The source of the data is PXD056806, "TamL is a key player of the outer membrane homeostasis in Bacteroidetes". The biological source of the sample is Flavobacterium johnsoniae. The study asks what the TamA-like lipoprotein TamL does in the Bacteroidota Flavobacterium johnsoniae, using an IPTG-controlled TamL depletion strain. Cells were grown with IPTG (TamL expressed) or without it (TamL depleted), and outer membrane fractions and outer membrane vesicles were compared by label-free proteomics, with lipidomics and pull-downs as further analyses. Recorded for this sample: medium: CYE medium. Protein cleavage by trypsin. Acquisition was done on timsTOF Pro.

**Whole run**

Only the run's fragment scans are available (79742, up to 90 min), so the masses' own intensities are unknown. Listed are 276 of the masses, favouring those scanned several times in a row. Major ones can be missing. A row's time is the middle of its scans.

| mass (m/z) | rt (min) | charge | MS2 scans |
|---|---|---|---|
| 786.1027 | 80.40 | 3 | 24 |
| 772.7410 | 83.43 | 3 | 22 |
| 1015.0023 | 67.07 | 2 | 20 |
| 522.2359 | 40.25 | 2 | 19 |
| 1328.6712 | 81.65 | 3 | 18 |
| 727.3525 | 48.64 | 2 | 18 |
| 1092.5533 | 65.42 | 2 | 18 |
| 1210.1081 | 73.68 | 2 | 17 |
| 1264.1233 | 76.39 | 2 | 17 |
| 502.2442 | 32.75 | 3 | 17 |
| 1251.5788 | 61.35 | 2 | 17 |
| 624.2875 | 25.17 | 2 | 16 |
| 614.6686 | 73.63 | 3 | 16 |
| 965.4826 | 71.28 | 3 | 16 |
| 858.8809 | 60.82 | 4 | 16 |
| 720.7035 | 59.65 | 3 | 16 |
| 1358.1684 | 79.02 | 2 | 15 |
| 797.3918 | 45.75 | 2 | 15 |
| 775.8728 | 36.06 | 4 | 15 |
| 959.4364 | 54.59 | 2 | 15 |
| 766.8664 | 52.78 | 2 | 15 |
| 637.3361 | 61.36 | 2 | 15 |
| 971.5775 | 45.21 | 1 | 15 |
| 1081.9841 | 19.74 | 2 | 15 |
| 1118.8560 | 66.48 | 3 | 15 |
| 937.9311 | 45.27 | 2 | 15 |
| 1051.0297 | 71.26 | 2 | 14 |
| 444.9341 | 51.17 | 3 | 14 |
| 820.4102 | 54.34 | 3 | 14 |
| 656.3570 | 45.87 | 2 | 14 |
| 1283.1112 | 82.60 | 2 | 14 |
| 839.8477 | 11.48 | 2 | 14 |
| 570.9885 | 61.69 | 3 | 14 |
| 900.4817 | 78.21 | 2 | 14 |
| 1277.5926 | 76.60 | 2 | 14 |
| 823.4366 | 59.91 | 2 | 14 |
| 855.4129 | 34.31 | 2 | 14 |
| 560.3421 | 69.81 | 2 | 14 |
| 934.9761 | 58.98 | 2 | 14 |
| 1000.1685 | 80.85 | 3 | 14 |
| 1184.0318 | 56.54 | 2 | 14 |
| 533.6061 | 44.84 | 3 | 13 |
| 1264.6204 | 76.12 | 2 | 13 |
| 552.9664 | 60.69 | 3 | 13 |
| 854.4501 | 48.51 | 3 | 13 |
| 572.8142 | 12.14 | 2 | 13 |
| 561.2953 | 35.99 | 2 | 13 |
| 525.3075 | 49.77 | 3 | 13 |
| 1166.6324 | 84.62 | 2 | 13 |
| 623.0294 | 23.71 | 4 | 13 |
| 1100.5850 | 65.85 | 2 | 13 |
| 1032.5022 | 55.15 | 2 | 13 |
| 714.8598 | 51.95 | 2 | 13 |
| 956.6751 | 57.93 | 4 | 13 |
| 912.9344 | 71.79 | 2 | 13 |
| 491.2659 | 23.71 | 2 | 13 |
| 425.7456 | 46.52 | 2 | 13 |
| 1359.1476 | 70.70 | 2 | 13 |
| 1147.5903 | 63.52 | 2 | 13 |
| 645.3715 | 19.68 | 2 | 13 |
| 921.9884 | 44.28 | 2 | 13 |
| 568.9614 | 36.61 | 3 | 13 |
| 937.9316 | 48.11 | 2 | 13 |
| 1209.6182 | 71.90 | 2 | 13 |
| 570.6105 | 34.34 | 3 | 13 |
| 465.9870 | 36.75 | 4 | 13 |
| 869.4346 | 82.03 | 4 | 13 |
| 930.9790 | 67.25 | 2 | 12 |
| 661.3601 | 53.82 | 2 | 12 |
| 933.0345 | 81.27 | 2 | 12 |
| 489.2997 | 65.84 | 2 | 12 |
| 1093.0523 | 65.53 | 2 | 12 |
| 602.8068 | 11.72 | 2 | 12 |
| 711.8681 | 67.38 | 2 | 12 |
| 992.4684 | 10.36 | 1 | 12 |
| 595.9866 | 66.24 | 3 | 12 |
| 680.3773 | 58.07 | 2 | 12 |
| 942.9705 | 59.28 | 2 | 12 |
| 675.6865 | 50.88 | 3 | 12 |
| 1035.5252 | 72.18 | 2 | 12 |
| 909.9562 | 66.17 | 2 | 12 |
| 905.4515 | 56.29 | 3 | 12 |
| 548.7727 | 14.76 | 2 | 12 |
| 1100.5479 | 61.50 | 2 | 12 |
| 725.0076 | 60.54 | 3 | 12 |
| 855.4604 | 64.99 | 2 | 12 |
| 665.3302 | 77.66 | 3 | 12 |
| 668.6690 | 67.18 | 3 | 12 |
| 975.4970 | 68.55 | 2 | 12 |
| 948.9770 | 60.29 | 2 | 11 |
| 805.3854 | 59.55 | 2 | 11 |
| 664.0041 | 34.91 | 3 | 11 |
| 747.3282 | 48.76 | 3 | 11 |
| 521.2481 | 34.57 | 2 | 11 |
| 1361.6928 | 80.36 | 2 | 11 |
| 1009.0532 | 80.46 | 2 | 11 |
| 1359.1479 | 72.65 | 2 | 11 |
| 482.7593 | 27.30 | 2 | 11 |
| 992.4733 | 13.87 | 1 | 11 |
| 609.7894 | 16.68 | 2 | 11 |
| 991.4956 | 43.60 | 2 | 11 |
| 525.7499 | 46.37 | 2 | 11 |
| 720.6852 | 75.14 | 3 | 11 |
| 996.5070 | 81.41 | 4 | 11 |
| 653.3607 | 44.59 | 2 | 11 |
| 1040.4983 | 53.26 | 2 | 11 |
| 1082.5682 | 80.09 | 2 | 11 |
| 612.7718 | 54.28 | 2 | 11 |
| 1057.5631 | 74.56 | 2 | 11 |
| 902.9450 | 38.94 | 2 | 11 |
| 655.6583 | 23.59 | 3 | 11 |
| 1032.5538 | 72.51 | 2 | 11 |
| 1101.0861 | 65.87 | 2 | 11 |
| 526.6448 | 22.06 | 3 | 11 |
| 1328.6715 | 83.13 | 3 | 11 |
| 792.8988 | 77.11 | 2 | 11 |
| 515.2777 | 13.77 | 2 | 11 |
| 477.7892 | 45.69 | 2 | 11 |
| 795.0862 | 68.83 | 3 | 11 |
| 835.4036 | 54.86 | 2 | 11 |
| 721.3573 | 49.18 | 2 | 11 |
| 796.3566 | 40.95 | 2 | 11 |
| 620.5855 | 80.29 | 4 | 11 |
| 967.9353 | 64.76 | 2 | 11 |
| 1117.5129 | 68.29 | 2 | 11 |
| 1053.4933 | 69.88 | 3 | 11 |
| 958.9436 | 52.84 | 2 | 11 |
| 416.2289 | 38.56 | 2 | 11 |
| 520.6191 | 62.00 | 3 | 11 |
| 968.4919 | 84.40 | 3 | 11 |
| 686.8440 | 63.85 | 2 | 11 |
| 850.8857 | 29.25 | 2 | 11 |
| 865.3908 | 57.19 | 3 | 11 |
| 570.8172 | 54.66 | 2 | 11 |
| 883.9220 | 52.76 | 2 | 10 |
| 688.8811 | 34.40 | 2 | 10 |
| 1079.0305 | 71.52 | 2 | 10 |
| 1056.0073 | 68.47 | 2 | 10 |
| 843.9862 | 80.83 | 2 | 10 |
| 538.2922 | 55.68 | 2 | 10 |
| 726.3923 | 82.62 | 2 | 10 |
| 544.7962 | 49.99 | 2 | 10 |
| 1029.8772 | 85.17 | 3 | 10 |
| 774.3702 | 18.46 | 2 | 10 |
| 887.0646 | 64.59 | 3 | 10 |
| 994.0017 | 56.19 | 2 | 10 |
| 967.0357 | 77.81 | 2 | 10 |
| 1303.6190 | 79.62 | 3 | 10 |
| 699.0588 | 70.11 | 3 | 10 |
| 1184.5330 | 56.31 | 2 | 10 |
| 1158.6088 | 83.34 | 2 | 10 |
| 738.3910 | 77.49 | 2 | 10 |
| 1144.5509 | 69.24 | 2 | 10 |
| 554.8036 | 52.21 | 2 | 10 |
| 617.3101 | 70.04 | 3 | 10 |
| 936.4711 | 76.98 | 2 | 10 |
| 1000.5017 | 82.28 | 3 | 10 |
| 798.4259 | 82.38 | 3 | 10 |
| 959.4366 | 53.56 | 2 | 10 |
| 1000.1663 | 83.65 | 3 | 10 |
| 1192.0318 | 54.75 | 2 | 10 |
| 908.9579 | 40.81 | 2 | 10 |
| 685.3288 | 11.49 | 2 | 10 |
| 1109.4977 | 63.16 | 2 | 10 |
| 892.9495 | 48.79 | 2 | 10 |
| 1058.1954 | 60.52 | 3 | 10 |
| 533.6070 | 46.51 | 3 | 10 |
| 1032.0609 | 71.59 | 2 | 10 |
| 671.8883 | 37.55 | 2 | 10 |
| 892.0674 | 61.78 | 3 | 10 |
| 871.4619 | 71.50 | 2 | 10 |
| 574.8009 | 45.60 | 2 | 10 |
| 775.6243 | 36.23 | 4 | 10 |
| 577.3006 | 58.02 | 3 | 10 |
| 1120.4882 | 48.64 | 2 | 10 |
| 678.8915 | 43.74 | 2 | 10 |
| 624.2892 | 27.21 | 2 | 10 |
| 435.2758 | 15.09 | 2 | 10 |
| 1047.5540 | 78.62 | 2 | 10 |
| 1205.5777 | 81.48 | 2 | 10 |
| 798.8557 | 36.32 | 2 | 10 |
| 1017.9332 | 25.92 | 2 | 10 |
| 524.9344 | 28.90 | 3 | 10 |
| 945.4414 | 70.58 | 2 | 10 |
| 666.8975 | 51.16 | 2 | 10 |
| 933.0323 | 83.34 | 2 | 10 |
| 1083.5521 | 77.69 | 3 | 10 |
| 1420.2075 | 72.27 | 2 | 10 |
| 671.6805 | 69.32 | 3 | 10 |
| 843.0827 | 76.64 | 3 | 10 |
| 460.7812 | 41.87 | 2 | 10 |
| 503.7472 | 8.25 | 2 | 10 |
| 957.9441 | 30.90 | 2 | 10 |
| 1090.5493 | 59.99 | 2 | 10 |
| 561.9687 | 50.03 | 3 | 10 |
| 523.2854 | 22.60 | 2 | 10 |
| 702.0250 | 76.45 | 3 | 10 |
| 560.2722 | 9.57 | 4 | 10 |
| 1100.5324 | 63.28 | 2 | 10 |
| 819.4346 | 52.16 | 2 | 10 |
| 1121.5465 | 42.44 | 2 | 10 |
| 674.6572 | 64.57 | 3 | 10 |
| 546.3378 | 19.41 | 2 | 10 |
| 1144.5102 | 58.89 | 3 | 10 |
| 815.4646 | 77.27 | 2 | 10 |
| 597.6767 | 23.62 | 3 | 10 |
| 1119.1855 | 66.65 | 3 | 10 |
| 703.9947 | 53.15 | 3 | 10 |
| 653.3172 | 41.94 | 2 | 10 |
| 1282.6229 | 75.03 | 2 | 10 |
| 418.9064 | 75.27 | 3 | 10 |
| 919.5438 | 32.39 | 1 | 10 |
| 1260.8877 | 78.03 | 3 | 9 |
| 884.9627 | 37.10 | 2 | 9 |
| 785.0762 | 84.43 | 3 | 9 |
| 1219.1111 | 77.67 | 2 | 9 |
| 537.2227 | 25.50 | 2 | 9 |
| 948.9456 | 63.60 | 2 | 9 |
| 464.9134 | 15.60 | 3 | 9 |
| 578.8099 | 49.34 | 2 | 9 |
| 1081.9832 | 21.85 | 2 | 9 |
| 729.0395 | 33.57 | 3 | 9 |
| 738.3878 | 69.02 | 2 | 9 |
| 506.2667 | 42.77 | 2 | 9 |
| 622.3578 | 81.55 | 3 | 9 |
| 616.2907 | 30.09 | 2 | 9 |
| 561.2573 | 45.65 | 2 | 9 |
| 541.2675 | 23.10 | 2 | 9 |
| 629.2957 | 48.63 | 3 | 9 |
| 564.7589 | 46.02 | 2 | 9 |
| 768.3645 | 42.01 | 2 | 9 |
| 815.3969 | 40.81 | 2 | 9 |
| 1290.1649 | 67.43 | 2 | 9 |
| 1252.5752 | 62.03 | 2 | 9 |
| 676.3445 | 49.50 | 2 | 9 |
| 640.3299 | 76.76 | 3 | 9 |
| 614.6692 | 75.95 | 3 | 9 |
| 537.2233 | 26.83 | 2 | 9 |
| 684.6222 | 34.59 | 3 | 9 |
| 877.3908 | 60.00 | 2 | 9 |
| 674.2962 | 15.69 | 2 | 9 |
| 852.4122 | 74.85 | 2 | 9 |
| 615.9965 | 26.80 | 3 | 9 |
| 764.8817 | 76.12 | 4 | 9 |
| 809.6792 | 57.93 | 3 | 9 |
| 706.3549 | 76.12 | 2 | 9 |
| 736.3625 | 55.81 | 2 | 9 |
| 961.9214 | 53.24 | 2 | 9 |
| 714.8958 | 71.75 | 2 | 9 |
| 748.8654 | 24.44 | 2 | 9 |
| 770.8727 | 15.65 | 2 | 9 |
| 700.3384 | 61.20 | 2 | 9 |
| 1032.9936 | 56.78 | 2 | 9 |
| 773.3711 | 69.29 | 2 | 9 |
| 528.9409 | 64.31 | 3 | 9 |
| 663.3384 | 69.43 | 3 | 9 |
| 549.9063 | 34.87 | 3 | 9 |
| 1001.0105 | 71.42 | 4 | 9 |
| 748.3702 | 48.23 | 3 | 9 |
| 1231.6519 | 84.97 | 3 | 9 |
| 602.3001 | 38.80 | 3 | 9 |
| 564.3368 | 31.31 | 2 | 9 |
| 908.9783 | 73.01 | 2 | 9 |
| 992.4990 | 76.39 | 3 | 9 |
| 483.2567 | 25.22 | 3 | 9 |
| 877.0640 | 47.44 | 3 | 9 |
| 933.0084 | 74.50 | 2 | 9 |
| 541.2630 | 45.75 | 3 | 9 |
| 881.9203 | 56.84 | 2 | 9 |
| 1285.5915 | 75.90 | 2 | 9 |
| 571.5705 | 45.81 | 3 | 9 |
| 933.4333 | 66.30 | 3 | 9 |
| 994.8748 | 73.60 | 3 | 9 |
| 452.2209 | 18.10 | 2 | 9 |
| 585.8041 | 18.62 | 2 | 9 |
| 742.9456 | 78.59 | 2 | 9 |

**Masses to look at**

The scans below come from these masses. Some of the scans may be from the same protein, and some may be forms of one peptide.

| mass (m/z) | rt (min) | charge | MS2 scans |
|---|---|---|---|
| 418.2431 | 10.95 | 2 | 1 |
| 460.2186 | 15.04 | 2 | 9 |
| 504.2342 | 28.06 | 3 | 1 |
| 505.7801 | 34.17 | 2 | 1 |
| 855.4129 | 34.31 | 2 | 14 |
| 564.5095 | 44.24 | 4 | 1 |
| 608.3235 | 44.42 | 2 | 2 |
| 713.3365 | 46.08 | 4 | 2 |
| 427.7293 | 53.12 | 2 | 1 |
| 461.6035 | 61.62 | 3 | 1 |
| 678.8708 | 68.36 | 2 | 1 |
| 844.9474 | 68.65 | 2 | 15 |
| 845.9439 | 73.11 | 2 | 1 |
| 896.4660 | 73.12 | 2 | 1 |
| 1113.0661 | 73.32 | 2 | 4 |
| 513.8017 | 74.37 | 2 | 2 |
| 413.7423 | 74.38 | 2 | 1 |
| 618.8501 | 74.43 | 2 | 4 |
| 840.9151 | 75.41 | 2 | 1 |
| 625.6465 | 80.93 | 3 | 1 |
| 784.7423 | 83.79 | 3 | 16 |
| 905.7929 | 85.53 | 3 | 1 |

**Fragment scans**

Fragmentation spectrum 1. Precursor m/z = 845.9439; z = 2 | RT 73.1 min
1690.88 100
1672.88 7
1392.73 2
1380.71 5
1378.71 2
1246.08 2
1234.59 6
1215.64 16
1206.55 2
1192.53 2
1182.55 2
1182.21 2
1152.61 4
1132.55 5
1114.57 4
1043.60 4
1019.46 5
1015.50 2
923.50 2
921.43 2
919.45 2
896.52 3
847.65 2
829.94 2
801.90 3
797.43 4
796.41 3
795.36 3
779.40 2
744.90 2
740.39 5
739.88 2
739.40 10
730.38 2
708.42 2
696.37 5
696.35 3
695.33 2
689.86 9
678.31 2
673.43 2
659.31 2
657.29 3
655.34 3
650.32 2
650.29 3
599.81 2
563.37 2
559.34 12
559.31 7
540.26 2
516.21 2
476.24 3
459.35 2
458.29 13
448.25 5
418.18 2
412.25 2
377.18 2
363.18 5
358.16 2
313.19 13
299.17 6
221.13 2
Assignments:
m/z 313.19: b(3)
m/z 377.18: internal NVY
m/z 448.25: a(4)
m/z 458.29: y(4)
m/z 476.24: b(4)
m/z 559.34: y(5)
m/z 599.81: y(11)-17^2+
m/z 689.86: y(12)^2+
m/z 730.38: y(13)-18^2+
m/z 739.40: y(13)^2+
m/z 795.36: b(7)
m/z 796.41: y(14)^2+
m/z 896.52: y(8)
m/z 1019.46: b(9)
m/z 1043.60: y(9)
m/z 1132.55: b(10)
m/z 1215.64: y(11)
m/z 1378.71: y(12)
m/z 1690.88: prec
Candidates, best first:
1) VNVYGDFSHLTPTIK - 99%
Protein: RagB/SusD domain protein (Fjoh_0404, A5FMX2)

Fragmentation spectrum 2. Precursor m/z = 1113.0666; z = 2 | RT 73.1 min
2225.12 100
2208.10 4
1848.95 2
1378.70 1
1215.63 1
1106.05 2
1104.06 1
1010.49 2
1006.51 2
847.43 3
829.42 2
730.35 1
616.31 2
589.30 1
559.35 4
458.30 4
Relative to scan 1, the neutral mass is about 534.25 Da heavier. The peaks in common include scan 1's y(4), y(5), y(11) and y(12). Shifted by that mass, divided by the ion's charge: scan 1's b(3) to 847.43 (b(9) here), b(4) to 1010.49 (b(10) here), y(13)^2+ to 1006.51 (y(18)^2+ here).
Assignments:
m/z 458.30: y(4)
m/z 559.35: y(5)
m/z 616.31: b(7)-18
m/z 730.35: b(8)-18
m/z 829.42: b(9)-18
m/z 847.43: b(9)
m/z 1006.51: y(18)^2+
m/z 1010.49: b(10)
m/z 1104.06: prec-18^2+
m/z 1215.63: y(11)
m/z 1378.70: y(12)
m/z 1848.95: y(17)
m/z 2225.12: prec
Candidates, best first:
1) GGVYGTVNVYGDFSHLTPTIK - 90%
Protein: RagB/SusD domain protein (Fjoh_0404, A5FMX2)

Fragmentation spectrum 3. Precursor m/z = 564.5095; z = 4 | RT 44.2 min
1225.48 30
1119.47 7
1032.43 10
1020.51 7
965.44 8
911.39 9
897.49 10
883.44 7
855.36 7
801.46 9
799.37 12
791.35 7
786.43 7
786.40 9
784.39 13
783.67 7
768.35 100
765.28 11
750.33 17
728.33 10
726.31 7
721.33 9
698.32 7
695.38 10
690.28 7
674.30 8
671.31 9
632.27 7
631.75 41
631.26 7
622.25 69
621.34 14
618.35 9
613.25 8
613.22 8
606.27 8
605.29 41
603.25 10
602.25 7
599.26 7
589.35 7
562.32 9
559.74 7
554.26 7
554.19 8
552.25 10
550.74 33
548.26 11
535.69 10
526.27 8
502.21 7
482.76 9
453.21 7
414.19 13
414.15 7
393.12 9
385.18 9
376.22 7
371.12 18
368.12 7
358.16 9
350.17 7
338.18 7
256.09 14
Assignments:
m/z 338.18: a(3)
m/z 376.22: y(3)
m/z 453.21: b(4)
m/z 548.26: y(5)
m/z 605.29: y(6)
m/z 622.25: b(12)-18^2+
m/z 631.26: b(12)^2+
m/z 726.31: b(7)
m/z 750.33: y(7)-18
m/z 768.35: y(7)
m/z 855.36: b(8)-18
Candidates, best first:
1) LDHSEGSFDSADLIYGGDTQK - 90%
Protein: RagB/SusD domain protein (Fjoh_0404, A5FMX2)

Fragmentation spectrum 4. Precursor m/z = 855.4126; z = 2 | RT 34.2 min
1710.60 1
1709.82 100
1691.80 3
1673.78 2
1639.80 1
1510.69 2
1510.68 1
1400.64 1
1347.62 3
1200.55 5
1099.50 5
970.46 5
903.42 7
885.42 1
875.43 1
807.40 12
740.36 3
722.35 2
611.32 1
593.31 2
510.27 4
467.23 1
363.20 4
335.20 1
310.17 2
Assignments:
m/z 310.17: y(2)
m/z 335.20: a(3)
m/z 363.20: b(3)
m/z 510.27: b(4)
m/z 593.31: b(5)-18
m/z 611.32: b(5)
m/z 722.35: b(6)-18
m/z 740.36: b(6)
m/z 807.40: y(8)
m/z 875.43: a(7)
m/z 885.42: b(7)-18
m/z 903.42: b(7)
m/z 970.46: y(9)
m/z 1099.50: y(10)
m/z 1200.55: y(11)
m/z 1347.62: y(12)
m/z 1400.64: b(13)
m/z 1510.69: y(13)
m/z 1709.82: prec
Candidates, best first:
1) AKYFTEYPAGSGQYK - 99%
Protein: RagB/SusD domain protein (Fjoh_0404, A5FMX2)

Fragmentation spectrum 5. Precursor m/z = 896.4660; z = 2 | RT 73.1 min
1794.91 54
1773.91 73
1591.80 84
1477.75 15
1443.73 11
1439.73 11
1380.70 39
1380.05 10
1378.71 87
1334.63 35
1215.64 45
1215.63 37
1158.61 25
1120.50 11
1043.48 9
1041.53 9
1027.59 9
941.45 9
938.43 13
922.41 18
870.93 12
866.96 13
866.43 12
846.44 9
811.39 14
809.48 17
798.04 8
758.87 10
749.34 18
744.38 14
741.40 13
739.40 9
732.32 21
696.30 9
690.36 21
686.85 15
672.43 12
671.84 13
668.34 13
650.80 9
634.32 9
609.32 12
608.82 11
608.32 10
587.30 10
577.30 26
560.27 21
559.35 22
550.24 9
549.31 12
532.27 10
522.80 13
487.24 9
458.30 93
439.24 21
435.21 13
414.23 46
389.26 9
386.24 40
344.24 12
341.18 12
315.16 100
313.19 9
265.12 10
Against scan 1, the neutral mass is about 101.04 Da heavier. Recurring here: that scan's y(4), y(5), y(11), y(12) and y(13)^2+. Shifted by that mass: that scan's b(3) to 414.23 (b(4) here), b(4) to 577.30 (b(5) here), b(9) to 1120.50 (b(10) here).
Assignments:
m/z 315.16: b(3)
m/z 386.24: a(4)
m/z 414.23: b(4)
m/z 458.30: y(4)
m/z 549.31: a(5)
m/z 559.35: y(5)
m/z 560.27: b(5)-17
m/z 577.30: b(5)
m/z 608.32: y(11)^2+
m/z 608.82: y(11)^2+ iso1
m/z 609.32: y(11)^2+ iso2
m/z 634.32: b(6)
m/z 672.43: y(6)
m/z 732.32: b(7)-17
m/z 739.40: y(13)^2+
m/z 749.34: b(7)
m/z 809.48: y(7)
m/z 1120.50: b(10)
m/z 1158.61: y(10)
m/z 1215.64: y(11)
m/z 1334.63: b(12)
m/z 1378.71: y(12)
m/z 1477.75: y(13)
m/z 1591.80: y(14)
Candidates, best first:
1) TVNVYGDFSHLTPTIK - 99%
Protein: RagB/SusD domain protein (Fjoh_0404, A5FMX2)

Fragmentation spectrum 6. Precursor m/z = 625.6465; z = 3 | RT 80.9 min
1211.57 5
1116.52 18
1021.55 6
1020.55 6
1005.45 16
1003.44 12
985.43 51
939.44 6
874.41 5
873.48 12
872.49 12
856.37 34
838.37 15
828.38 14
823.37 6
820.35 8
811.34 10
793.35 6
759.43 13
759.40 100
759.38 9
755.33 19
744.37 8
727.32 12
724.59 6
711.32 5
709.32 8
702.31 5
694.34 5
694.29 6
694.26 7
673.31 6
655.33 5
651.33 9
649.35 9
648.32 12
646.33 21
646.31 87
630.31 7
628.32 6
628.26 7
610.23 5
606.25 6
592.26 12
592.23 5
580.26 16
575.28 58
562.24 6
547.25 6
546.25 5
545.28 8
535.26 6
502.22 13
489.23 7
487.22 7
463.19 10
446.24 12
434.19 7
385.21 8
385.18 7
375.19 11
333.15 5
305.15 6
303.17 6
Assignments:
m/z 375.19: y(3)
m/z 446.24: y(4)
m/z 575.28: y(5)
m/z 628.26: b(5)
m/z 646.31: y(6)
m/z 709.32: b(6)-18
m/z 727.32: b(6)
m/z 759.40: y(7)
m/z 828.38: a(7)
m/z 838.37: b(7)-18
m/z 856.37: b(7)
m/z 872.49: y(8)
m/z 985.43: b(8)-18
m/z 1003.44: b(8)
m/z 1116.52: b(9)
Candidates, best first:
1) FTYSEVEFLLAEAAER - 99%
Protein: RagB/SusD domain protein (Fjoh_0404, A5FMX2)

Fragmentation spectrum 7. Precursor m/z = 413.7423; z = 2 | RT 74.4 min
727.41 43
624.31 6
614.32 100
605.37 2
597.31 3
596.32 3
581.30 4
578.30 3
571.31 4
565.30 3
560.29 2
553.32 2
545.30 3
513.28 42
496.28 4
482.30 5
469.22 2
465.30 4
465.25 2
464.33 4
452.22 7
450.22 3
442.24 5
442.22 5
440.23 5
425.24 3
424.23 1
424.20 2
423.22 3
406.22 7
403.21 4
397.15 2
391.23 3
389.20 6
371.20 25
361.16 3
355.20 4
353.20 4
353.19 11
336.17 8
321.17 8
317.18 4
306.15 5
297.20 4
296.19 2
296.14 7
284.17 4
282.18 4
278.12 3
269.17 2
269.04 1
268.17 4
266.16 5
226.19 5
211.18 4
Assignments:
m/z 266.16: y(2)-18
m/z 278.12: internal ASH-18
m/z 284.17: y(2)
m/z 296.14: internal ASH
m/z 296.19: b(3)-18
m/z 353.19: y(3)-18
m/z 355.20: y(7)-18^2+
m/z 371.20: y(3)
m/z 424.23: y(4)-18
m/z 442.24: y(4)
m/z 513.28: y(5)
m/z 596.32: y(6)-18
m/z 597.31: y(6)-17
m/z 614.32: y(6)
m/z 727.41: y(7)
Candidates, best first:
1) VLTAASHK - 99%
Protein: RagB/SusD domain protein (Fjoh_0404, A5FMX2)

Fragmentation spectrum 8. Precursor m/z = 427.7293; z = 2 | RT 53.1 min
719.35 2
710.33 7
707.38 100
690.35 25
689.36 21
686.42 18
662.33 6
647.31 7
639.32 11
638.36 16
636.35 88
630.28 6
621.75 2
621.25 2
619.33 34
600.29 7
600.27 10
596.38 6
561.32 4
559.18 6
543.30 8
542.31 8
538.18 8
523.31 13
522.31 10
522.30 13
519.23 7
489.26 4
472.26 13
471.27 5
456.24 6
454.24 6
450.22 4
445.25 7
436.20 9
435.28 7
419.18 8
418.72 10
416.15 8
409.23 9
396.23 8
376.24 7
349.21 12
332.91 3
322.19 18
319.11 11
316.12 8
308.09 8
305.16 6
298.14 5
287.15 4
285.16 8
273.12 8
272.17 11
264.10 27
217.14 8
Assignments:
m/z 305.16: a(3)
m/z 316.12: b(3)-17
m/z 322.19: y(2)
m/z 418.72: prec-18^2+
m/z 435.28: y(3)
m/z 471.27: internal NSLR
m/z 522.30: y(4)
m/z 619.33: y(5)-17
m/z 636.35: y(5)
m/z 689.36: b(6)
m/z 690.35: y(6)-17
m/z 707.38: y(6)
Candidates, best first:
1) FANSLRF - 99%
Protein: RagB/SusD domain protein (Fjoh_0404, A5FMX2)

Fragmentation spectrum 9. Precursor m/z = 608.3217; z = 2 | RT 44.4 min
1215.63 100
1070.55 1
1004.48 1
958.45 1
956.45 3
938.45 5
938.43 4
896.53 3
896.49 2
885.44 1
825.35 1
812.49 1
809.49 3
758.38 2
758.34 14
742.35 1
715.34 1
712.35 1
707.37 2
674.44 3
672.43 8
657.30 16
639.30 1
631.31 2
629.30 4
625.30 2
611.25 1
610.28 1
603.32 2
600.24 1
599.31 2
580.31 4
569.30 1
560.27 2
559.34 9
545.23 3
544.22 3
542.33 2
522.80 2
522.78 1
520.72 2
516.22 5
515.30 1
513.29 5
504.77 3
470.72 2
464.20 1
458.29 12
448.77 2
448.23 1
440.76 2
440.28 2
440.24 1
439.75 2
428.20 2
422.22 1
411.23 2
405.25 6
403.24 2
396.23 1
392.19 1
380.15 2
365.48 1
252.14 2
Compared with scan 1, the neutral mass is about 475.24 Da lighter. Shared peaks include scan 1's y(4), y(5) and y(8). Shifted by that mass: that scan's b(9) to 544.22 (b(5) here), b(10) to 657.30 (b(6) here).
Assignments:
m/z 396.23: y(7)-18^2+
m/z 405.25: y(7)^2+
m/z 428.20: b(8)^2+
m/z 439.75: y(8)-18^2+
m/z 440.28: y(4)-18
m/z 448.77: y(8)^2+
m/z 458.29: y(4)
m/z 513.29: y(9)-18^2+
m/z 542.33: y(5)-17
m/z 544.22: b(5)
m/z 559.34: y(5)
m/z 599.31: prec-18^2+
m/z 629.30: a(6)
m/z 639.30: b(6)-18
m/z 657.30: b(6)
m/z 672.43: y(6)
m/z 758.34: b(7)
m/z 809.49: y(7)
m/z 896.53: y(8)
m/z 938.43: b(9)-18
m/z 956.45: b(9)
m/z 1215.63: prec
Candidates, best first:
1) GDFSHLTPTIK - 99%
Protein: RagB/SusD domain protein (Fjoh_0404, A5FMX2)

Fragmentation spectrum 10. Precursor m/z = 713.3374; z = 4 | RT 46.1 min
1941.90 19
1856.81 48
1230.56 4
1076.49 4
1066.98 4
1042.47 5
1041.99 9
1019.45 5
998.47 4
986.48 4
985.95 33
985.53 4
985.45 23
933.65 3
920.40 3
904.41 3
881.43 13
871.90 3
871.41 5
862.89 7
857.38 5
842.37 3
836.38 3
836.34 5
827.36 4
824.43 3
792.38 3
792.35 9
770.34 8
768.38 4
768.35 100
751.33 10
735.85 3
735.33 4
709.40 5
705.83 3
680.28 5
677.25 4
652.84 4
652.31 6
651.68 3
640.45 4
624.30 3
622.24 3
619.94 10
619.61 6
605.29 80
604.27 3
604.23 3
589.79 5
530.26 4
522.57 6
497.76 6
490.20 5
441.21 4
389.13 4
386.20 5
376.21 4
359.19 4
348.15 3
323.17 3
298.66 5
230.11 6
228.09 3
Assignments:
m/z 298.66: b(6)^2+
m/z 359.19: y(3)-17
m/z 441.21: y(8)^2+
m/z 497.76: y(9)^2+
m/z 530.26: y(5)-18
m/z 605.29: y(6)
m/z 619.61: b(18)^3+
m/z 619.94: b(18)^3+ iso1
m/z 652.31: b(13)-18^2+
m/z 709.40: b(7)
m/z 751.33: y(7)-17
m/z 768.35: y(7)
m/z 792.35: b(15)^2+
m/z 824.43: b(8)
m/z 827.36: b(16)-17^2+
m/z 862.89: b(17)-17^2+
m/z 871.41: b(17)^2+
m/z 881.43: y(8)
m/z 920.40: b(18)-17^2+
m/z 985.45: b(19)^2+
m/z 985.95: b(19)^2+ iso1
m/z 1041.99: b(20)^2+
m/z 1856.81: b(18)
Candidates, best first:
1) TAASHKLDHSEGSFDSADLIYGGDTQK - 90%
Protein: RagB/SusD domain protein (Fjoh_0404, A5FMX2)

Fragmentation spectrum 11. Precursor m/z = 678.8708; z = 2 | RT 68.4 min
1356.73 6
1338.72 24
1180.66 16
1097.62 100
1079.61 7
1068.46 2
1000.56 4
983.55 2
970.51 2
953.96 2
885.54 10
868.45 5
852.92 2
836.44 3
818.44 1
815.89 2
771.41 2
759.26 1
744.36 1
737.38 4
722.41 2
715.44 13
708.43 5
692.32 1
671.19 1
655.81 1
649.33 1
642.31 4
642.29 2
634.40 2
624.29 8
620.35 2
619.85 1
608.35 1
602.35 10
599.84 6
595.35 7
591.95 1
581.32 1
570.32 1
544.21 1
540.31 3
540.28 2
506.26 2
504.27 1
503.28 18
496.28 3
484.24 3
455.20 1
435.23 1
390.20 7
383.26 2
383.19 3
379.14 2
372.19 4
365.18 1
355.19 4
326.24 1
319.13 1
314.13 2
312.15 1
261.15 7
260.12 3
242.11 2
Assignments:
m/z 242.11: b(3)-18
m/z 260.12: b(3)
m/z 261.15: y(2)
m/z 314.13: internal TPD
m/z 326.24: internal LIV
m/z 372.19: y(3)-18
m/z 383.19: internal PDGL
m/z 390.20: y(3)
m/z 496.28: internal PDGLI
m/z 503.28: y(4)
m/z 540.31: y(10)-18^2+
m/z 595.35: internal PDGLIV
m/z 599.84: y(11)^2+
m/z 602.35: y(5)
m/z 624.29: b(7)-18
m/z 642.31: b(7)
m/z 715.44: y(6)
m/z 737.38: b(8)-18
m/z 836.44: b(9)-18
m/z 885.54: y(8)
m/z 983.55: y(9)-17
m/z 1000.56: y(9)
m/z 1079.61: y(10)-18
m/z 1097.62: y(10)
m/z 1180.66: y(11)-18
Candidates, best first:
1) TGTPDGLIVIENK - 99%
Protein: RagB/SusD domain protein (Fjoh_0404, A5FMX2)

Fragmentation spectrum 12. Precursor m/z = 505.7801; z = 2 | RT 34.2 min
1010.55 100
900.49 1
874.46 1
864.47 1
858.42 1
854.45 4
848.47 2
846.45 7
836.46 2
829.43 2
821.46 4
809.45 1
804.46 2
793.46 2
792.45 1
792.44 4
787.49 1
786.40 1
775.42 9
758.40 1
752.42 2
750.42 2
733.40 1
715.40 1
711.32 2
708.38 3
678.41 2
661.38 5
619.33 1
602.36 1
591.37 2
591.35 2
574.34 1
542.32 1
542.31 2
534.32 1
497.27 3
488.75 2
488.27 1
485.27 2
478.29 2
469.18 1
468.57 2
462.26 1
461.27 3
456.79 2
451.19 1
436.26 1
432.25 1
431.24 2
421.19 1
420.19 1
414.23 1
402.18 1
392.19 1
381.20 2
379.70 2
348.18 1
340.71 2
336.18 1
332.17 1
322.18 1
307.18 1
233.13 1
Against scan 8, this peptide measures about 156.10 Da heavier. Moved by the same mass: scan 8's y(2) to 478.29 (y(3) here), y(3) to 591.37 (y(4) here), y(4) to 678.41 (y(5) here), y(5) to 792.44 (y(6) here).
Assignments:
m/z 322.18: y(2)
m/z 336.18: b(6)-18^2+
m/z 392.19: a(4)
m/z 402.18: b(4)-18
m/z 420.19: b(4)
m/z 432.25: y(7)^2+
m/z 461.27: y(3)-17
m/z 478.29: y(3)
m/z 497.27: prec-17^2+
m/z 574.34: y(4)-17
m/z 591.37: y(4)
m/z 661.38: y(5)-17
m/z 678.41: y(5)
m/z 775.42: y(6)-17
m/z 792.44: y(6)
m/z 836.46: b(7)
m/z 846.45: y(7)-17
m/z 1010.55: prec
Candidates, best first:
1) FANSLRFR - 99%
Protein: RagB/SusD domain protein (Fjoh_0404, A5FMX2)

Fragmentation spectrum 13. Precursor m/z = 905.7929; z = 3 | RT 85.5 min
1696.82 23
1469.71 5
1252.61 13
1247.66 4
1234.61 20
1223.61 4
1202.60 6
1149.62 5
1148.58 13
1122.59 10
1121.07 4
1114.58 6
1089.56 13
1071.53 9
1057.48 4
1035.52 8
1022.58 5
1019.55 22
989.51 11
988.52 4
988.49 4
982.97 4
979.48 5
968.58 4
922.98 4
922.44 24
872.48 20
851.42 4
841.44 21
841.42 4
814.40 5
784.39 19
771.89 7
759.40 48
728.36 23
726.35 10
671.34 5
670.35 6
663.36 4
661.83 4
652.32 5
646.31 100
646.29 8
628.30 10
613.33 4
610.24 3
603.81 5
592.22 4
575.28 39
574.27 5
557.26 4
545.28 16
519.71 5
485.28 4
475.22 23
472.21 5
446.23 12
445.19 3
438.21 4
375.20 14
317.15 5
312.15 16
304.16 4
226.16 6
Against scan 6, this peptide measures about 840.44 Da heavier. The peaks in common include scan 6's y(3), y(4), y(5), y(6), y(7) and y(8). Shifted by that mass: scan 6's b(7) to 1696.82 (b(15) here).
Assignments:
m/z 304.16: y(2)
m/z 312.15: b(3)
m/z 375.20: y(3)
m/z 445.19: internal SEVE
m/z 446.23: y(4)
m/z 475.22: b(4)
m/z 557.26: y(5)-18
m/z 575.28: y(5)
m/z 613.33: internal PVYPGV
m/z 628.30: y(6)-18
m/z 646.31: y(6)
m/z 728.36: b(7)
m/z 759.40: y(7)
m/z 841.44: b(8)
m/z 872.48: y(8)
m/z 988.52: b(9)
m/z 1019.55: y(9)
m/z 1035.52: y(18)-17^2+
m/z 1089.56: b(10)
m/z 1121.07: y(20)^2+
m/z 1148.58: y(10)
m/z 1202.60: y(21)^2+
m/z 1234.61: b(11)-18
m/z 1247.66: y(11)
m/z 1252.61: b(11)
m/z 1696.82: b(15)
Candidates, best first:
1) DPVYPGVLFTYSEVEFLLAEAAER - 98%
Protein: RagB/SusD domain protein (Fjoh_0404, A5FMX2)

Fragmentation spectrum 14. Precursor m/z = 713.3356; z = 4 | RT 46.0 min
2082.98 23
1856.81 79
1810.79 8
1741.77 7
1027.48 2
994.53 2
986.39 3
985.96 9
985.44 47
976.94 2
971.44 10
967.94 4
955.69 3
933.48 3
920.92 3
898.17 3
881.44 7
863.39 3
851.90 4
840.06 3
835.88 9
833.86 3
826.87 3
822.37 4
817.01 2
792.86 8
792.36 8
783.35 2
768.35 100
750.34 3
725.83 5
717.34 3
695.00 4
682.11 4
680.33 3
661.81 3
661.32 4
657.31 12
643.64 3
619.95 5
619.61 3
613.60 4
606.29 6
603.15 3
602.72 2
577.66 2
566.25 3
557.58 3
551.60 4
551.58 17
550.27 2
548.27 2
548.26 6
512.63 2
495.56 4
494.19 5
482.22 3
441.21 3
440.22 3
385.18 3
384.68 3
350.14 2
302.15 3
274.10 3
Same precursor as scan 10 and at about the same time. The peaks in common include scan 10's b(15)^2+, b(18), b(18)^3+, b(19)^2+, y(7), y(8) and y(8)^2+.
Assignments:
m/z 274.10: internal SEG
m/z 350.14: internal SFD
m/z 384.68: y(7)^2+
m/z 441.21: y(8)^2+
m/z 548.27: y(5)
m/z 557.58: b(16)^3+
m/z 619.61: b(18)^3+
m/z 619.95: b(18)^3+ iso1
m/z 657.31: b(19)^3+
m/z 695.00: b(20)^3+
m/z 725.83: b(14)-18^2+
m/z 750.34: y(7)-18
m/z 768.35: y(7)
m/z 783.35: b(15)-18^2+
m/z 792.36: b(15)^2+
m/z 792.86: b(15)^2+ iso1
m/z 826.87: b(16)-18^2+
m/z 835.88: b(16)^2+
m/z 881.44: y(8)
m/z 976.94: b(19)-17^2+
m/z 985.44: b(19)^2+
m/z 994.53: y(9)
m/z 1741.77: b(17)
m/z 1856.81: b(18)
m/z 2082.98: b(20)
Candidates, best first:
1) TAASHKLDHSEGSFDSADLIYGGDTQK - 90%
Protein: RagB/SusD domain protein (Fjoh_0404, A5FMX2)

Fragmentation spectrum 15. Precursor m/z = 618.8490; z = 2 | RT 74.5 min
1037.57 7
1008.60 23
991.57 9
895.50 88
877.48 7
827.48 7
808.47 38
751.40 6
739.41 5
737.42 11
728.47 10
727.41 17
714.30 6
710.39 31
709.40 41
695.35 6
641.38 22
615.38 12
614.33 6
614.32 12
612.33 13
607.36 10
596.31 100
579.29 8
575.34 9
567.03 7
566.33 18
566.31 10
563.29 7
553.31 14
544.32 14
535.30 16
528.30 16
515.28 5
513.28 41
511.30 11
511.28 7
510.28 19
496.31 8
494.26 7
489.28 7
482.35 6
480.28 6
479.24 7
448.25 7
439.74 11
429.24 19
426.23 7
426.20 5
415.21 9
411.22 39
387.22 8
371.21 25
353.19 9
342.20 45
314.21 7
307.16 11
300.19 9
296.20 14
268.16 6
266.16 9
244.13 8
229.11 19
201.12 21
Assignments:
m/z 201.12: a(2)
m/z 229.11: b(2)
m/z 296.20: internal VLT(-h2o)
m/z 300.19: internal LSV
m/z 314.21: a(3)
m/z 342.20: b(3)
m/z 353.19: y(3)-18
m/z 371.21: y(3)
m/z 411.22: b(4)-18
m/z 429.24: b(4)
m/z 439.74: y(9)-17^2+
m/z 448.25: y(9)^2+
m/z 510.28: b(5)-18
m/z 513.28: y(5)
m/z 528.30: b(5)
m/z 579.29: y(6)-17
m/z 596.31: y(6)
m/z 641.38: b(6)
m/z 709.40: y(7)
m/z 808.47: y(8)
m/z 877.48: y(9)-18
m/z 895.50: y(9)
m/z 991.57: y(10)-17
m/z 1008.60: y(10)
Candidates, best first:
1) DLLSVLT(-h2o)AASHK - 85%
Protein: RagB/SusD domain protein (Fjoh_0404, A5FMX2)

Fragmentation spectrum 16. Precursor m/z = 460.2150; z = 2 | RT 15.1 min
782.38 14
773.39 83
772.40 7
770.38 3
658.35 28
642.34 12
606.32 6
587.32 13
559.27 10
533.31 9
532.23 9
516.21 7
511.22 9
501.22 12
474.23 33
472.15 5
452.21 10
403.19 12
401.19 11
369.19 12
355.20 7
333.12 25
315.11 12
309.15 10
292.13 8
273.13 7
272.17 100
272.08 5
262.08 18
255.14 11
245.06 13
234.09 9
Assignments:
m/z 234.09: a(2)
m/z 245.06: b(2)-17
m/z 262.08: b(2)
m/z 272.17: y(2)
m/z 315.11: b(3)-18
m/z 333.12: b(3)
m/z 369.19: y(3)-18
m/z 474.23: y(4)
m/z 516.21: b(5)-17
m/z 587.32: y(5)
m/z 658.35: y(6)
m/z 772.40: y(7)
Candidates, best first:
1) M(ox)NALSDPR - 90%
Protein: RagB/SusD domain protein (Fjoh_0404, A5FMX2)

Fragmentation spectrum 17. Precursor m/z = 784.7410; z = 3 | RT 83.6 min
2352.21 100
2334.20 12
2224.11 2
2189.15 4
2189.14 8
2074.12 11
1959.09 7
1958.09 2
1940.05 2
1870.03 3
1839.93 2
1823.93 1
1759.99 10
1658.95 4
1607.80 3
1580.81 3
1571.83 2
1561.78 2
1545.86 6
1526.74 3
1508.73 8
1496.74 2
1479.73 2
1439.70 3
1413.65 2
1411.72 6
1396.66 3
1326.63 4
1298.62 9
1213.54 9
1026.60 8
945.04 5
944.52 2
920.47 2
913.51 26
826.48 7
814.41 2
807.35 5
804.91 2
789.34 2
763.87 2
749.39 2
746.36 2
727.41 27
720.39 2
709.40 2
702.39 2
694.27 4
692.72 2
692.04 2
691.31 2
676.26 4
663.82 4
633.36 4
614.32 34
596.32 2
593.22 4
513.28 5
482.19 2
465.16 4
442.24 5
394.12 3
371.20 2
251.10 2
Against scan 7, this peptide measures about 1525.73 Da heavier. Shared peaks include that scan's y(3), y(4), y(5), y(6) and y(7).
Assignments:
m/z 251.10: a(2)
m/z 371.20: y(3)
m/z 394.12: b(3)
m/z 442.24: y(4)
m/z 465.16: b(4)
m/z 513.28: y(5)
m/z 593.22: b(5)
m/z 596.32: y(6)-18
m/z 614.32: y(6)
m/z 663.82: b(11)^2+
m/z 676.26: b(6)-18
m/z 692.04: y(19)^3+
m/z 694.27: b(6)
m/z 709.40: y(7)-18
m/z 727.41: y(7)
m/z 763.87: b(13)^2+
m/z 789.34: b(7)-18
m/z 807.35: b(7)
m/z 826.48: y(8)
m/z 913.51: y(9)
m/z 920.47: b(16)^2+
m/z 944.52: y(17)^2+
m/z 1026.60: y(10)
m/z 1213.54: b(10)
m/z 1298.62: a(11)
m/z 1326.63: b(11)
m/z 1411.72: a(12)
m/z 1439.70: b(12)
m/z 1508.73: b(13)-18
m/z 1526.74: b(13)
m/z 1545.86: y(14)
m/z 1607.80: b(14)-18
m/z 1658.95: y(15)
m/z 1759.99: y(16)
m/z 1839.93: b(16)
m/z 1870.03: y(17)-18
m/z 1959.09: y(18)
m/z 2074.12: y(19)
m/z 2189.14: y(20)
m/z 2352.21: prec
Candidates, best first:
1) YDDAQTIYKDLLSVLTAASHK - 99%
Protein: RagB/SusD domain protein (Fjoh_0404, A5FMX2)

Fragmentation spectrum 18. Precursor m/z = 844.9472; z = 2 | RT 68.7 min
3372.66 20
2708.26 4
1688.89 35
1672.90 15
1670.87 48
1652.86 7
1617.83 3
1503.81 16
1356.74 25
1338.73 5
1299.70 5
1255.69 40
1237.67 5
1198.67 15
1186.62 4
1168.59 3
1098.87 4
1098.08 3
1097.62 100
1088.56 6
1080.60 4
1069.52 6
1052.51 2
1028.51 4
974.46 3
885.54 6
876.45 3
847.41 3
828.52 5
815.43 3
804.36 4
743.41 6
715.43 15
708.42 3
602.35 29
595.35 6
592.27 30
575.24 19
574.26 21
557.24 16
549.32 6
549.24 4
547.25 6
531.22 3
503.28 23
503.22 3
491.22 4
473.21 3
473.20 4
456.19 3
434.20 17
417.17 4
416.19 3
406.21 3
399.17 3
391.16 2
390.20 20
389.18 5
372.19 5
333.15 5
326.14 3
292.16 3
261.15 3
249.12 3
Against scan 11, the neutral mass is about 332.15 Da heavier. Shared peaks include that scan's y(3), y(4), y(5), y(6), y(8) and y(10). Shifted by that mass: that scan's b(3) to 592.27 (b(6) here), b(7) to 974.46 (b(10) here).
Assignments:
m/z 249.12: internal FT
m/z 333.15: b(3)
m/z 372.19: y(3)-18
m/z 390.20: y(3)
m/z 406.21: a(4)
m/z 416.19: b(4)-18
m/z 417.17: b(4)-17
m/z 434.20: b(4)
m/z 473.21: b(5)-18
m/z 491.22: b(5)
m/z 503.28: y(4)
m/z 549.32: y(10)^2+
m/z 574.26: b(6)-18
m/z 575.24: b(6)-17
m/z 592.27: b(6)
m/z 595.35: internal PDGLIV
m/z 602.35: y(5)
m/z 715.43: y(6)
m/z 743.41: y(14)-18^2+
m/z 804.36: b(8)
m/z 828.52: y(7)
m/z 885.54: y(8)
m/z 974.46: b(10)
m/z 1069.52: b(11)-18
m/z 1080.60: y(10)-17
m/z 1097.62: y(10)
m/z 1168.59: b(12)-18
m/z 1186.62: b(12)
m/z 1198.67: y(11)
m/z 1237.67: y(12)-18
m/z 1255.69: y(12)
m/z 1299.70: b(13)
m/z 1338.73: y(13)-18
m/z 1356.74: y(13)
m/z 1503.81: y(14)
m/z 1617.83: y(15)
m/z 1688.89: prec
Candidates, best first:
1) ANFTGTPDGLIVIENK - 99%
Protein: RagB/SusD domain protein (Fjoh_0404, A5FMX2)

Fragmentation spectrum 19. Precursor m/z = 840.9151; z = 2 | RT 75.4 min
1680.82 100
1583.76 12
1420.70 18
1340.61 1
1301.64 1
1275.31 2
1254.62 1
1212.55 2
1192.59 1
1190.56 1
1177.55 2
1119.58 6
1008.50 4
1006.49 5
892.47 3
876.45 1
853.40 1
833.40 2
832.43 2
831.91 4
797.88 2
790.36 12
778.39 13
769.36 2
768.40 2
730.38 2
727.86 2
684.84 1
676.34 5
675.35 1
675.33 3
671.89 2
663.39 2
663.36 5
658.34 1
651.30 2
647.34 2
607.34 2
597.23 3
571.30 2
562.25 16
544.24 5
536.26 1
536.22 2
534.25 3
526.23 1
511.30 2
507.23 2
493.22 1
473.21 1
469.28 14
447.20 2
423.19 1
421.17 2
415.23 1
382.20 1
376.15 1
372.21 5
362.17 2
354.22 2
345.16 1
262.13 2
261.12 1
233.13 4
Assignments:
m/z 233.13: a(2)
m/z 261.12: b(2)
m/z 362.17: b(3)
m/z 469.28: y(4)
m/z 473.21: b(4)-18
m/z 534.25: a(5)
m/z 544.24: b(5)-18
m/z 562.25: b(5)
m/z 647.34: a(6)
m/z 663.36: y(6)
m/z 675.33: b(6)
m/z 778.39: y(7)
m/z 790.36: b(7)
m/z 831.91: prec-18^2+
m/z 1006.49: y(9)
m/z 1119.58: y(10)
m/z 1212.55: b(11)
m/z 1301.64: y(12)-18
m/z 1420.70: y(13)
m/z 1583.76: y(14)
m/z 1680.82: prec
Candidates, best first:
1) PYTEALDIDGHPQPK - 99%
Protein: RagB/SusD domain protein (Fjoh_0404, A5FMX2)

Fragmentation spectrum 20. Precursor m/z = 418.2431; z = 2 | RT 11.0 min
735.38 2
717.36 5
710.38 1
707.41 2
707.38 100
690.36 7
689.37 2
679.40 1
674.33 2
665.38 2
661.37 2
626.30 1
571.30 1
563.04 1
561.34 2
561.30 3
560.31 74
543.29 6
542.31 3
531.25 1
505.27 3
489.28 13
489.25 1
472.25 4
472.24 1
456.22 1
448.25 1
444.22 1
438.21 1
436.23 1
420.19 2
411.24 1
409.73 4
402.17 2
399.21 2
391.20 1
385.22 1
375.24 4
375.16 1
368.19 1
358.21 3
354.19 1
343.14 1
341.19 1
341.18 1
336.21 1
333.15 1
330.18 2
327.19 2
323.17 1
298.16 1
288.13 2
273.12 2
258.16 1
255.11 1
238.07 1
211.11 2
Assignments:
m/z 255.11: internal ANS-18
m/z 258.16: b(2)-18
m/z 273.12: internal ANS
m/z 330.18: b(3)-17
m/z 354.19: y(6)^2+
m/z 358.21: y(3)-17
m/z 375.24: y(3)
m/z 409.73: prec-17^2+
m/z 420.19: internal FANS
m/z 444.22: b(4)-17
m/z 472.25: y(4)-17
m/z 489.28: y(4)
m/z 531.25: b(5)-17
m/z 542.31: y(5)-18
m/z 543.29: y(5)-17
m/z 560.31: y(5)
m/z 661.37: b(6)
m/z 689.37: y(6)-18
m/z 690.36: y(6)-17
m/z 707.38: y(6)
Candidates, best first:
1) KFANSLR - 99%
Protein: RagB/SusD domain protein (Fjoh_0404, A5FMX2)

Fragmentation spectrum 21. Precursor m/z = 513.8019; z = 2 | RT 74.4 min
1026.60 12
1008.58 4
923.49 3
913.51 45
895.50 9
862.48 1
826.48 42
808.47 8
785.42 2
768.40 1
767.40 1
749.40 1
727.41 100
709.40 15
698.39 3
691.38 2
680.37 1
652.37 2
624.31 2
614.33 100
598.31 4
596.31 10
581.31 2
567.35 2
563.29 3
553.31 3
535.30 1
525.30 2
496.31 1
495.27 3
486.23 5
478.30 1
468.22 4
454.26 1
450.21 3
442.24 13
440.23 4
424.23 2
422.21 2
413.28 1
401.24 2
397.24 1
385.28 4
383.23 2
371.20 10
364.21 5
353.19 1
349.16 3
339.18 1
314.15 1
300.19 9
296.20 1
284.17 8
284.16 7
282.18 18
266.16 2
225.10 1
Compared with scan 7, this peptide measures about 200.12 Da heavier. The peaks in common include scan 7's y(2), y(3), y(4), y(6) and y(7).
Assignments:
m/z 225.10: internal SH
m/z 266.16: y(2)-18
m/z 282.18: b(3)-18
m/z 284.17: y(2)
m/z 300.19: b(3)
m/z 353.19: y(3)-18
m/z 364.21: y(7)^2+
m/z 371.20: y(3)
m/z 385.28: a(4)
m/z 401.24: internal SVLT
m/z 413.28: b(4)
m/z 424.23: y(4)-18
m/z 442.24: y(4)
m/z 495.27: y(5)-18
m/z 496.31: b(5)-18
m/z 567.35: b(6)-18
m/z 596.31: y(6)-18
m/z 614.33: y(6)
m/z 709.40: y(7)-18
m/z 727.41: y(7)
m/z 808.47: y(8)-18
m/z 826.48: y(8)
m/z 862.48: b(9)-18
m/z 895.50: y(9)-18
m/z 913.51: y(9)
m/z 1026.60: prec
Candidates, best first:
1) LSVLTAASHK - 99%
Protein: RagB/SusD domain protein (Fjoh_0404, A5FMX2)

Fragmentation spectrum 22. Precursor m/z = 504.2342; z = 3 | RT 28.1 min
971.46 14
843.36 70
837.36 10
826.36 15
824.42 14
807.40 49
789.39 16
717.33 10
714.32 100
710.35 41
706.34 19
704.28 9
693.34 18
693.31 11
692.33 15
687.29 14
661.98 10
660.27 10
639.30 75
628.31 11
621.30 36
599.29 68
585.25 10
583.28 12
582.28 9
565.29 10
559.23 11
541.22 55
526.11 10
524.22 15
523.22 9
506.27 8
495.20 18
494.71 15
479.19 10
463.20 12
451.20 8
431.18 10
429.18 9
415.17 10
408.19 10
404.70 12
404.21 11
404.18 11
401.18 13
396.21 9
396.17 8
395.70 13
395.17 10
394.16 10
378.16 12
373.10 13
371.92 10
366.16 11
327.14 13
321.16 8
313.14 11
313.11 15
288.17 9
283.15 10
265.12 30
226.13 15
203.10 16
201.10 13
Compared with scan 4, the neutral mass is about 199.13 Da lighter. Shared peaks include that scan's y(8). Moved by the same mass: that scan's b(6) to 541.22 (b(4) here), b(7) to 704.28 (b(5) here).
Assignments:
m/z 283.15: a(2)
m/z 378.16: internal FTE
m/z 394.16: internal TEY
m/z 395.70: y(8)-17^2+
m/z 404.21: y(8)^2+
m/z 523.22: b(4)-18
m/z 541.22: b(4)
m/z 582.28: y(5)
m/z 621.30: y(6)-18
m/z 639.30: y(6)
m/z 692.33: y(7)-18
m/z 693.31: y(7)-17
m/z 704.28: b(5)
m/z 710.35: y(7)
m/z 789.39: y(8)-18
m/z 807.40: y(8)
Candidates, best first:
1) YFTEYPAGSGQYK - 90%
Protein: RagB/SusD domain protein (Fjoh_0404, A5FMX2)

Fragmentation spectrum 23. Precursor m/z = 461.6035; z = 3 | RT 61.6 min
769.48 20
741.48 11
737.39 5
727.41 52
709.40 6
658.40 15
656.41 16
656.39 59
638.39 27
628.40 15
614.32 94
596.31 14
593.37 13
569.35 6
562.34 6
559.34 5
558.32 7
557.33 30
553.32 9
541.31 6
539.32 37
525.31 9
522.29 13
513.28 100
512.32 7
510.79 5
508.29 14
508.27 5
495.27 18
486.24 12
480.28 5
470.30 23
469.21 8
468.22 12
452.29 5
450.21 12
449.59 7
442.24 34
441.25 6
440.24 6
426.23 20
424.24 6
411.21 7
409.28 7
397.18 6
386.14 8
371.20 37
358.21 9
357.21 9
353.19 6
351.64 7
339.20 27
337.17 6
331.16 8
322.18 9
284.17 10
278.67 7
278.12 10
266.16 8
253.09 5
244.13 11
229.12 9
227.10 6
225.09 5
Relative to scan 21, the neutral mass is about 356.20 Da heavier. The peaks in common include scan 21's y(2), y(3), y(4), y(6) and y(7). Shifted by that mass: that scan's b(3) to 656.39 (b(6) here), b(4) to 769.48 (b(7) here).
Assignments:
m/z 227.10: b(2)-17
m/z 229.12: internal DL
m/z 244.13: b(2)
m/z 266.16: y(2)-18
m/z 284.17: y(2)
m/z 331.16: internal TAAS
m/z 339.20: b(3)-18
m/z 353.19: y(3)-18
m/z 357.21: b(3)
m/z 371.20: y(3)
m/z 424.24: y(4)-18
m/z 442.24: y(4)
m/z 452.29: b(4)-18
m/z 470.30: b(4)
m/z 495.27: y(5)-18
m/z 513.28: y(5)
m/z 539.32: b(5)-18
m/z 541.31: b(11)-18^2+
m/z 557.33: b(5)
m/z 596.31: y(6)-18
m/z 614.32: y(6)
m/z 628.40: a(6)
m/z 638.39: b(6)-18
m/z 656.39: b(6)
m/z 709.40: y(7)-18
m/z 727.41: y(7)
m/z 769.48: b(7)
Candidates, best first:
1) KDLLSVLTAASHK - 99%
Protein: RagB/SusD domain protein (Fjoh_0404, A5FMX2)

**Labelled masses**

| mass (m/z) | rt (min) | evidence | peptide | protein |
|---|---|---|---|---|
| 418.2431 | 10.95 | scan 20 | KFANSLR | RagB/SusD domain protein (A5FMX2) |
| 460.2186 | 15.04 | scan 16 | M(ox)NALSDPR | RagB/SusD domain protein (A5FMX2) |
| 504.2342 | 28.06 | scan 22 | YFTEYPAGSGQYK | RagB/SusD domain protein (A5FMX2) |
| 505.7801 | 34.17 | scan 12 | FANSLRFR | RagB/SusD domain protein (A5FMX2) |
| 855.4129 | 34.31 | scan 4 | AKYFTEYPAGSGQYK | RagB/SusD domain protein (A5FMX2) |
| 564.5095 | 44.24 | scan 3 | LDHSEGSFDSADLIYGGDTQK | RagB/SusD domain protein (A5FMX2) |
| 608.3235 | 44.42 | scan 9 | GDFSHLTPTIK | RagB/SusD domain protein (A5FMX2) |
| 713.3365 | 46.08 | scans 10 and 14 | TAASHKLDHSEGSFDSADLIYGGDTQK | RagB/SusD domain protein (A5FMX2) |
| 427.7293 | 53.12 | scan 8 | FANSLRF | RagB/SusD domain protein (A5FMX2) |
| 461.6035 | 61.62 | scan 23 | KDLLSVLTAASHK | RagB/SusD domain protein (A5FMX2) |
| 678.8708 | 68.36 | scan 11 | TGTPDGLIVIENK | RagB/SusD domain protein (A5FMX2) |
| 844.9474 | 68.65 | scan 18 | ANFTGTPDGLIVIENK | RagB/SusD domain protein (A5FMX2) |
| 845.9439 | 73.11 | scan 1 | VNVYGDFSHLTPTIK | RagB/SusD domain protein (A5FMX2) |
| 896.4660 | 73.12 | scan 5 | TVNVYGDFSHLTPTIK | RagB/SusD domain protein (A5FMX2) |
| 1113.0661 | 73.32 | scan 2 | GGVYGTVNVYGDFSHLTPTIK | RagB/SusD domain protein (A5FMX2) |
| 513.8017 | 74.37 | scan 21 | LSVLTAASHK | RagB/SusD domain protein (A5FMX2) |
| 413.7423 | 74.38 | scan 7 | VLTAASHK | RagB/SusD domain protein (A5FMX2) |
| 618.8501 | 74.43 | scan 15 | DLLSVLT(-h2o)AASHK | RagB/SusD domain protein (A5FMX2) |
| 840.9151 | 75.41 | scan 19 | PYTEALDIDGHPQPK | RagB/SusD domain protein (A5FMX2) |
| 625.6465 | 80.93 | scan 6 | FTYSEVEFLLAEAAER | RagB/SusD domain protein (A5FMX2) |
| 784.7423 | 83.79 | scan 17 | YDDAQTIYKDLLSVLTAASHK | RagB/SusD domain protein (A5FMX2) |
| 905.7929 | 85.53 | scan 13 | DPVYPGVLFTYSEVEFLLAEAAER | RagB/SusD domain protein (A5FMX2) |

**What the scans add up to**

- Scans 1, 2, 3, 4, 5, 6, 7, 8, 9, 10, 11, 12, 13, 14, 15, 16, 17, 18, 19, 20, 21, 22 and 23: 22 peptides of RagB/SusD domain protein (Fjoh_0404, A5FMX2). These scans cover residues 115-130, 153-209, 212-220, 289-296 and 298-357 of its 488 residues.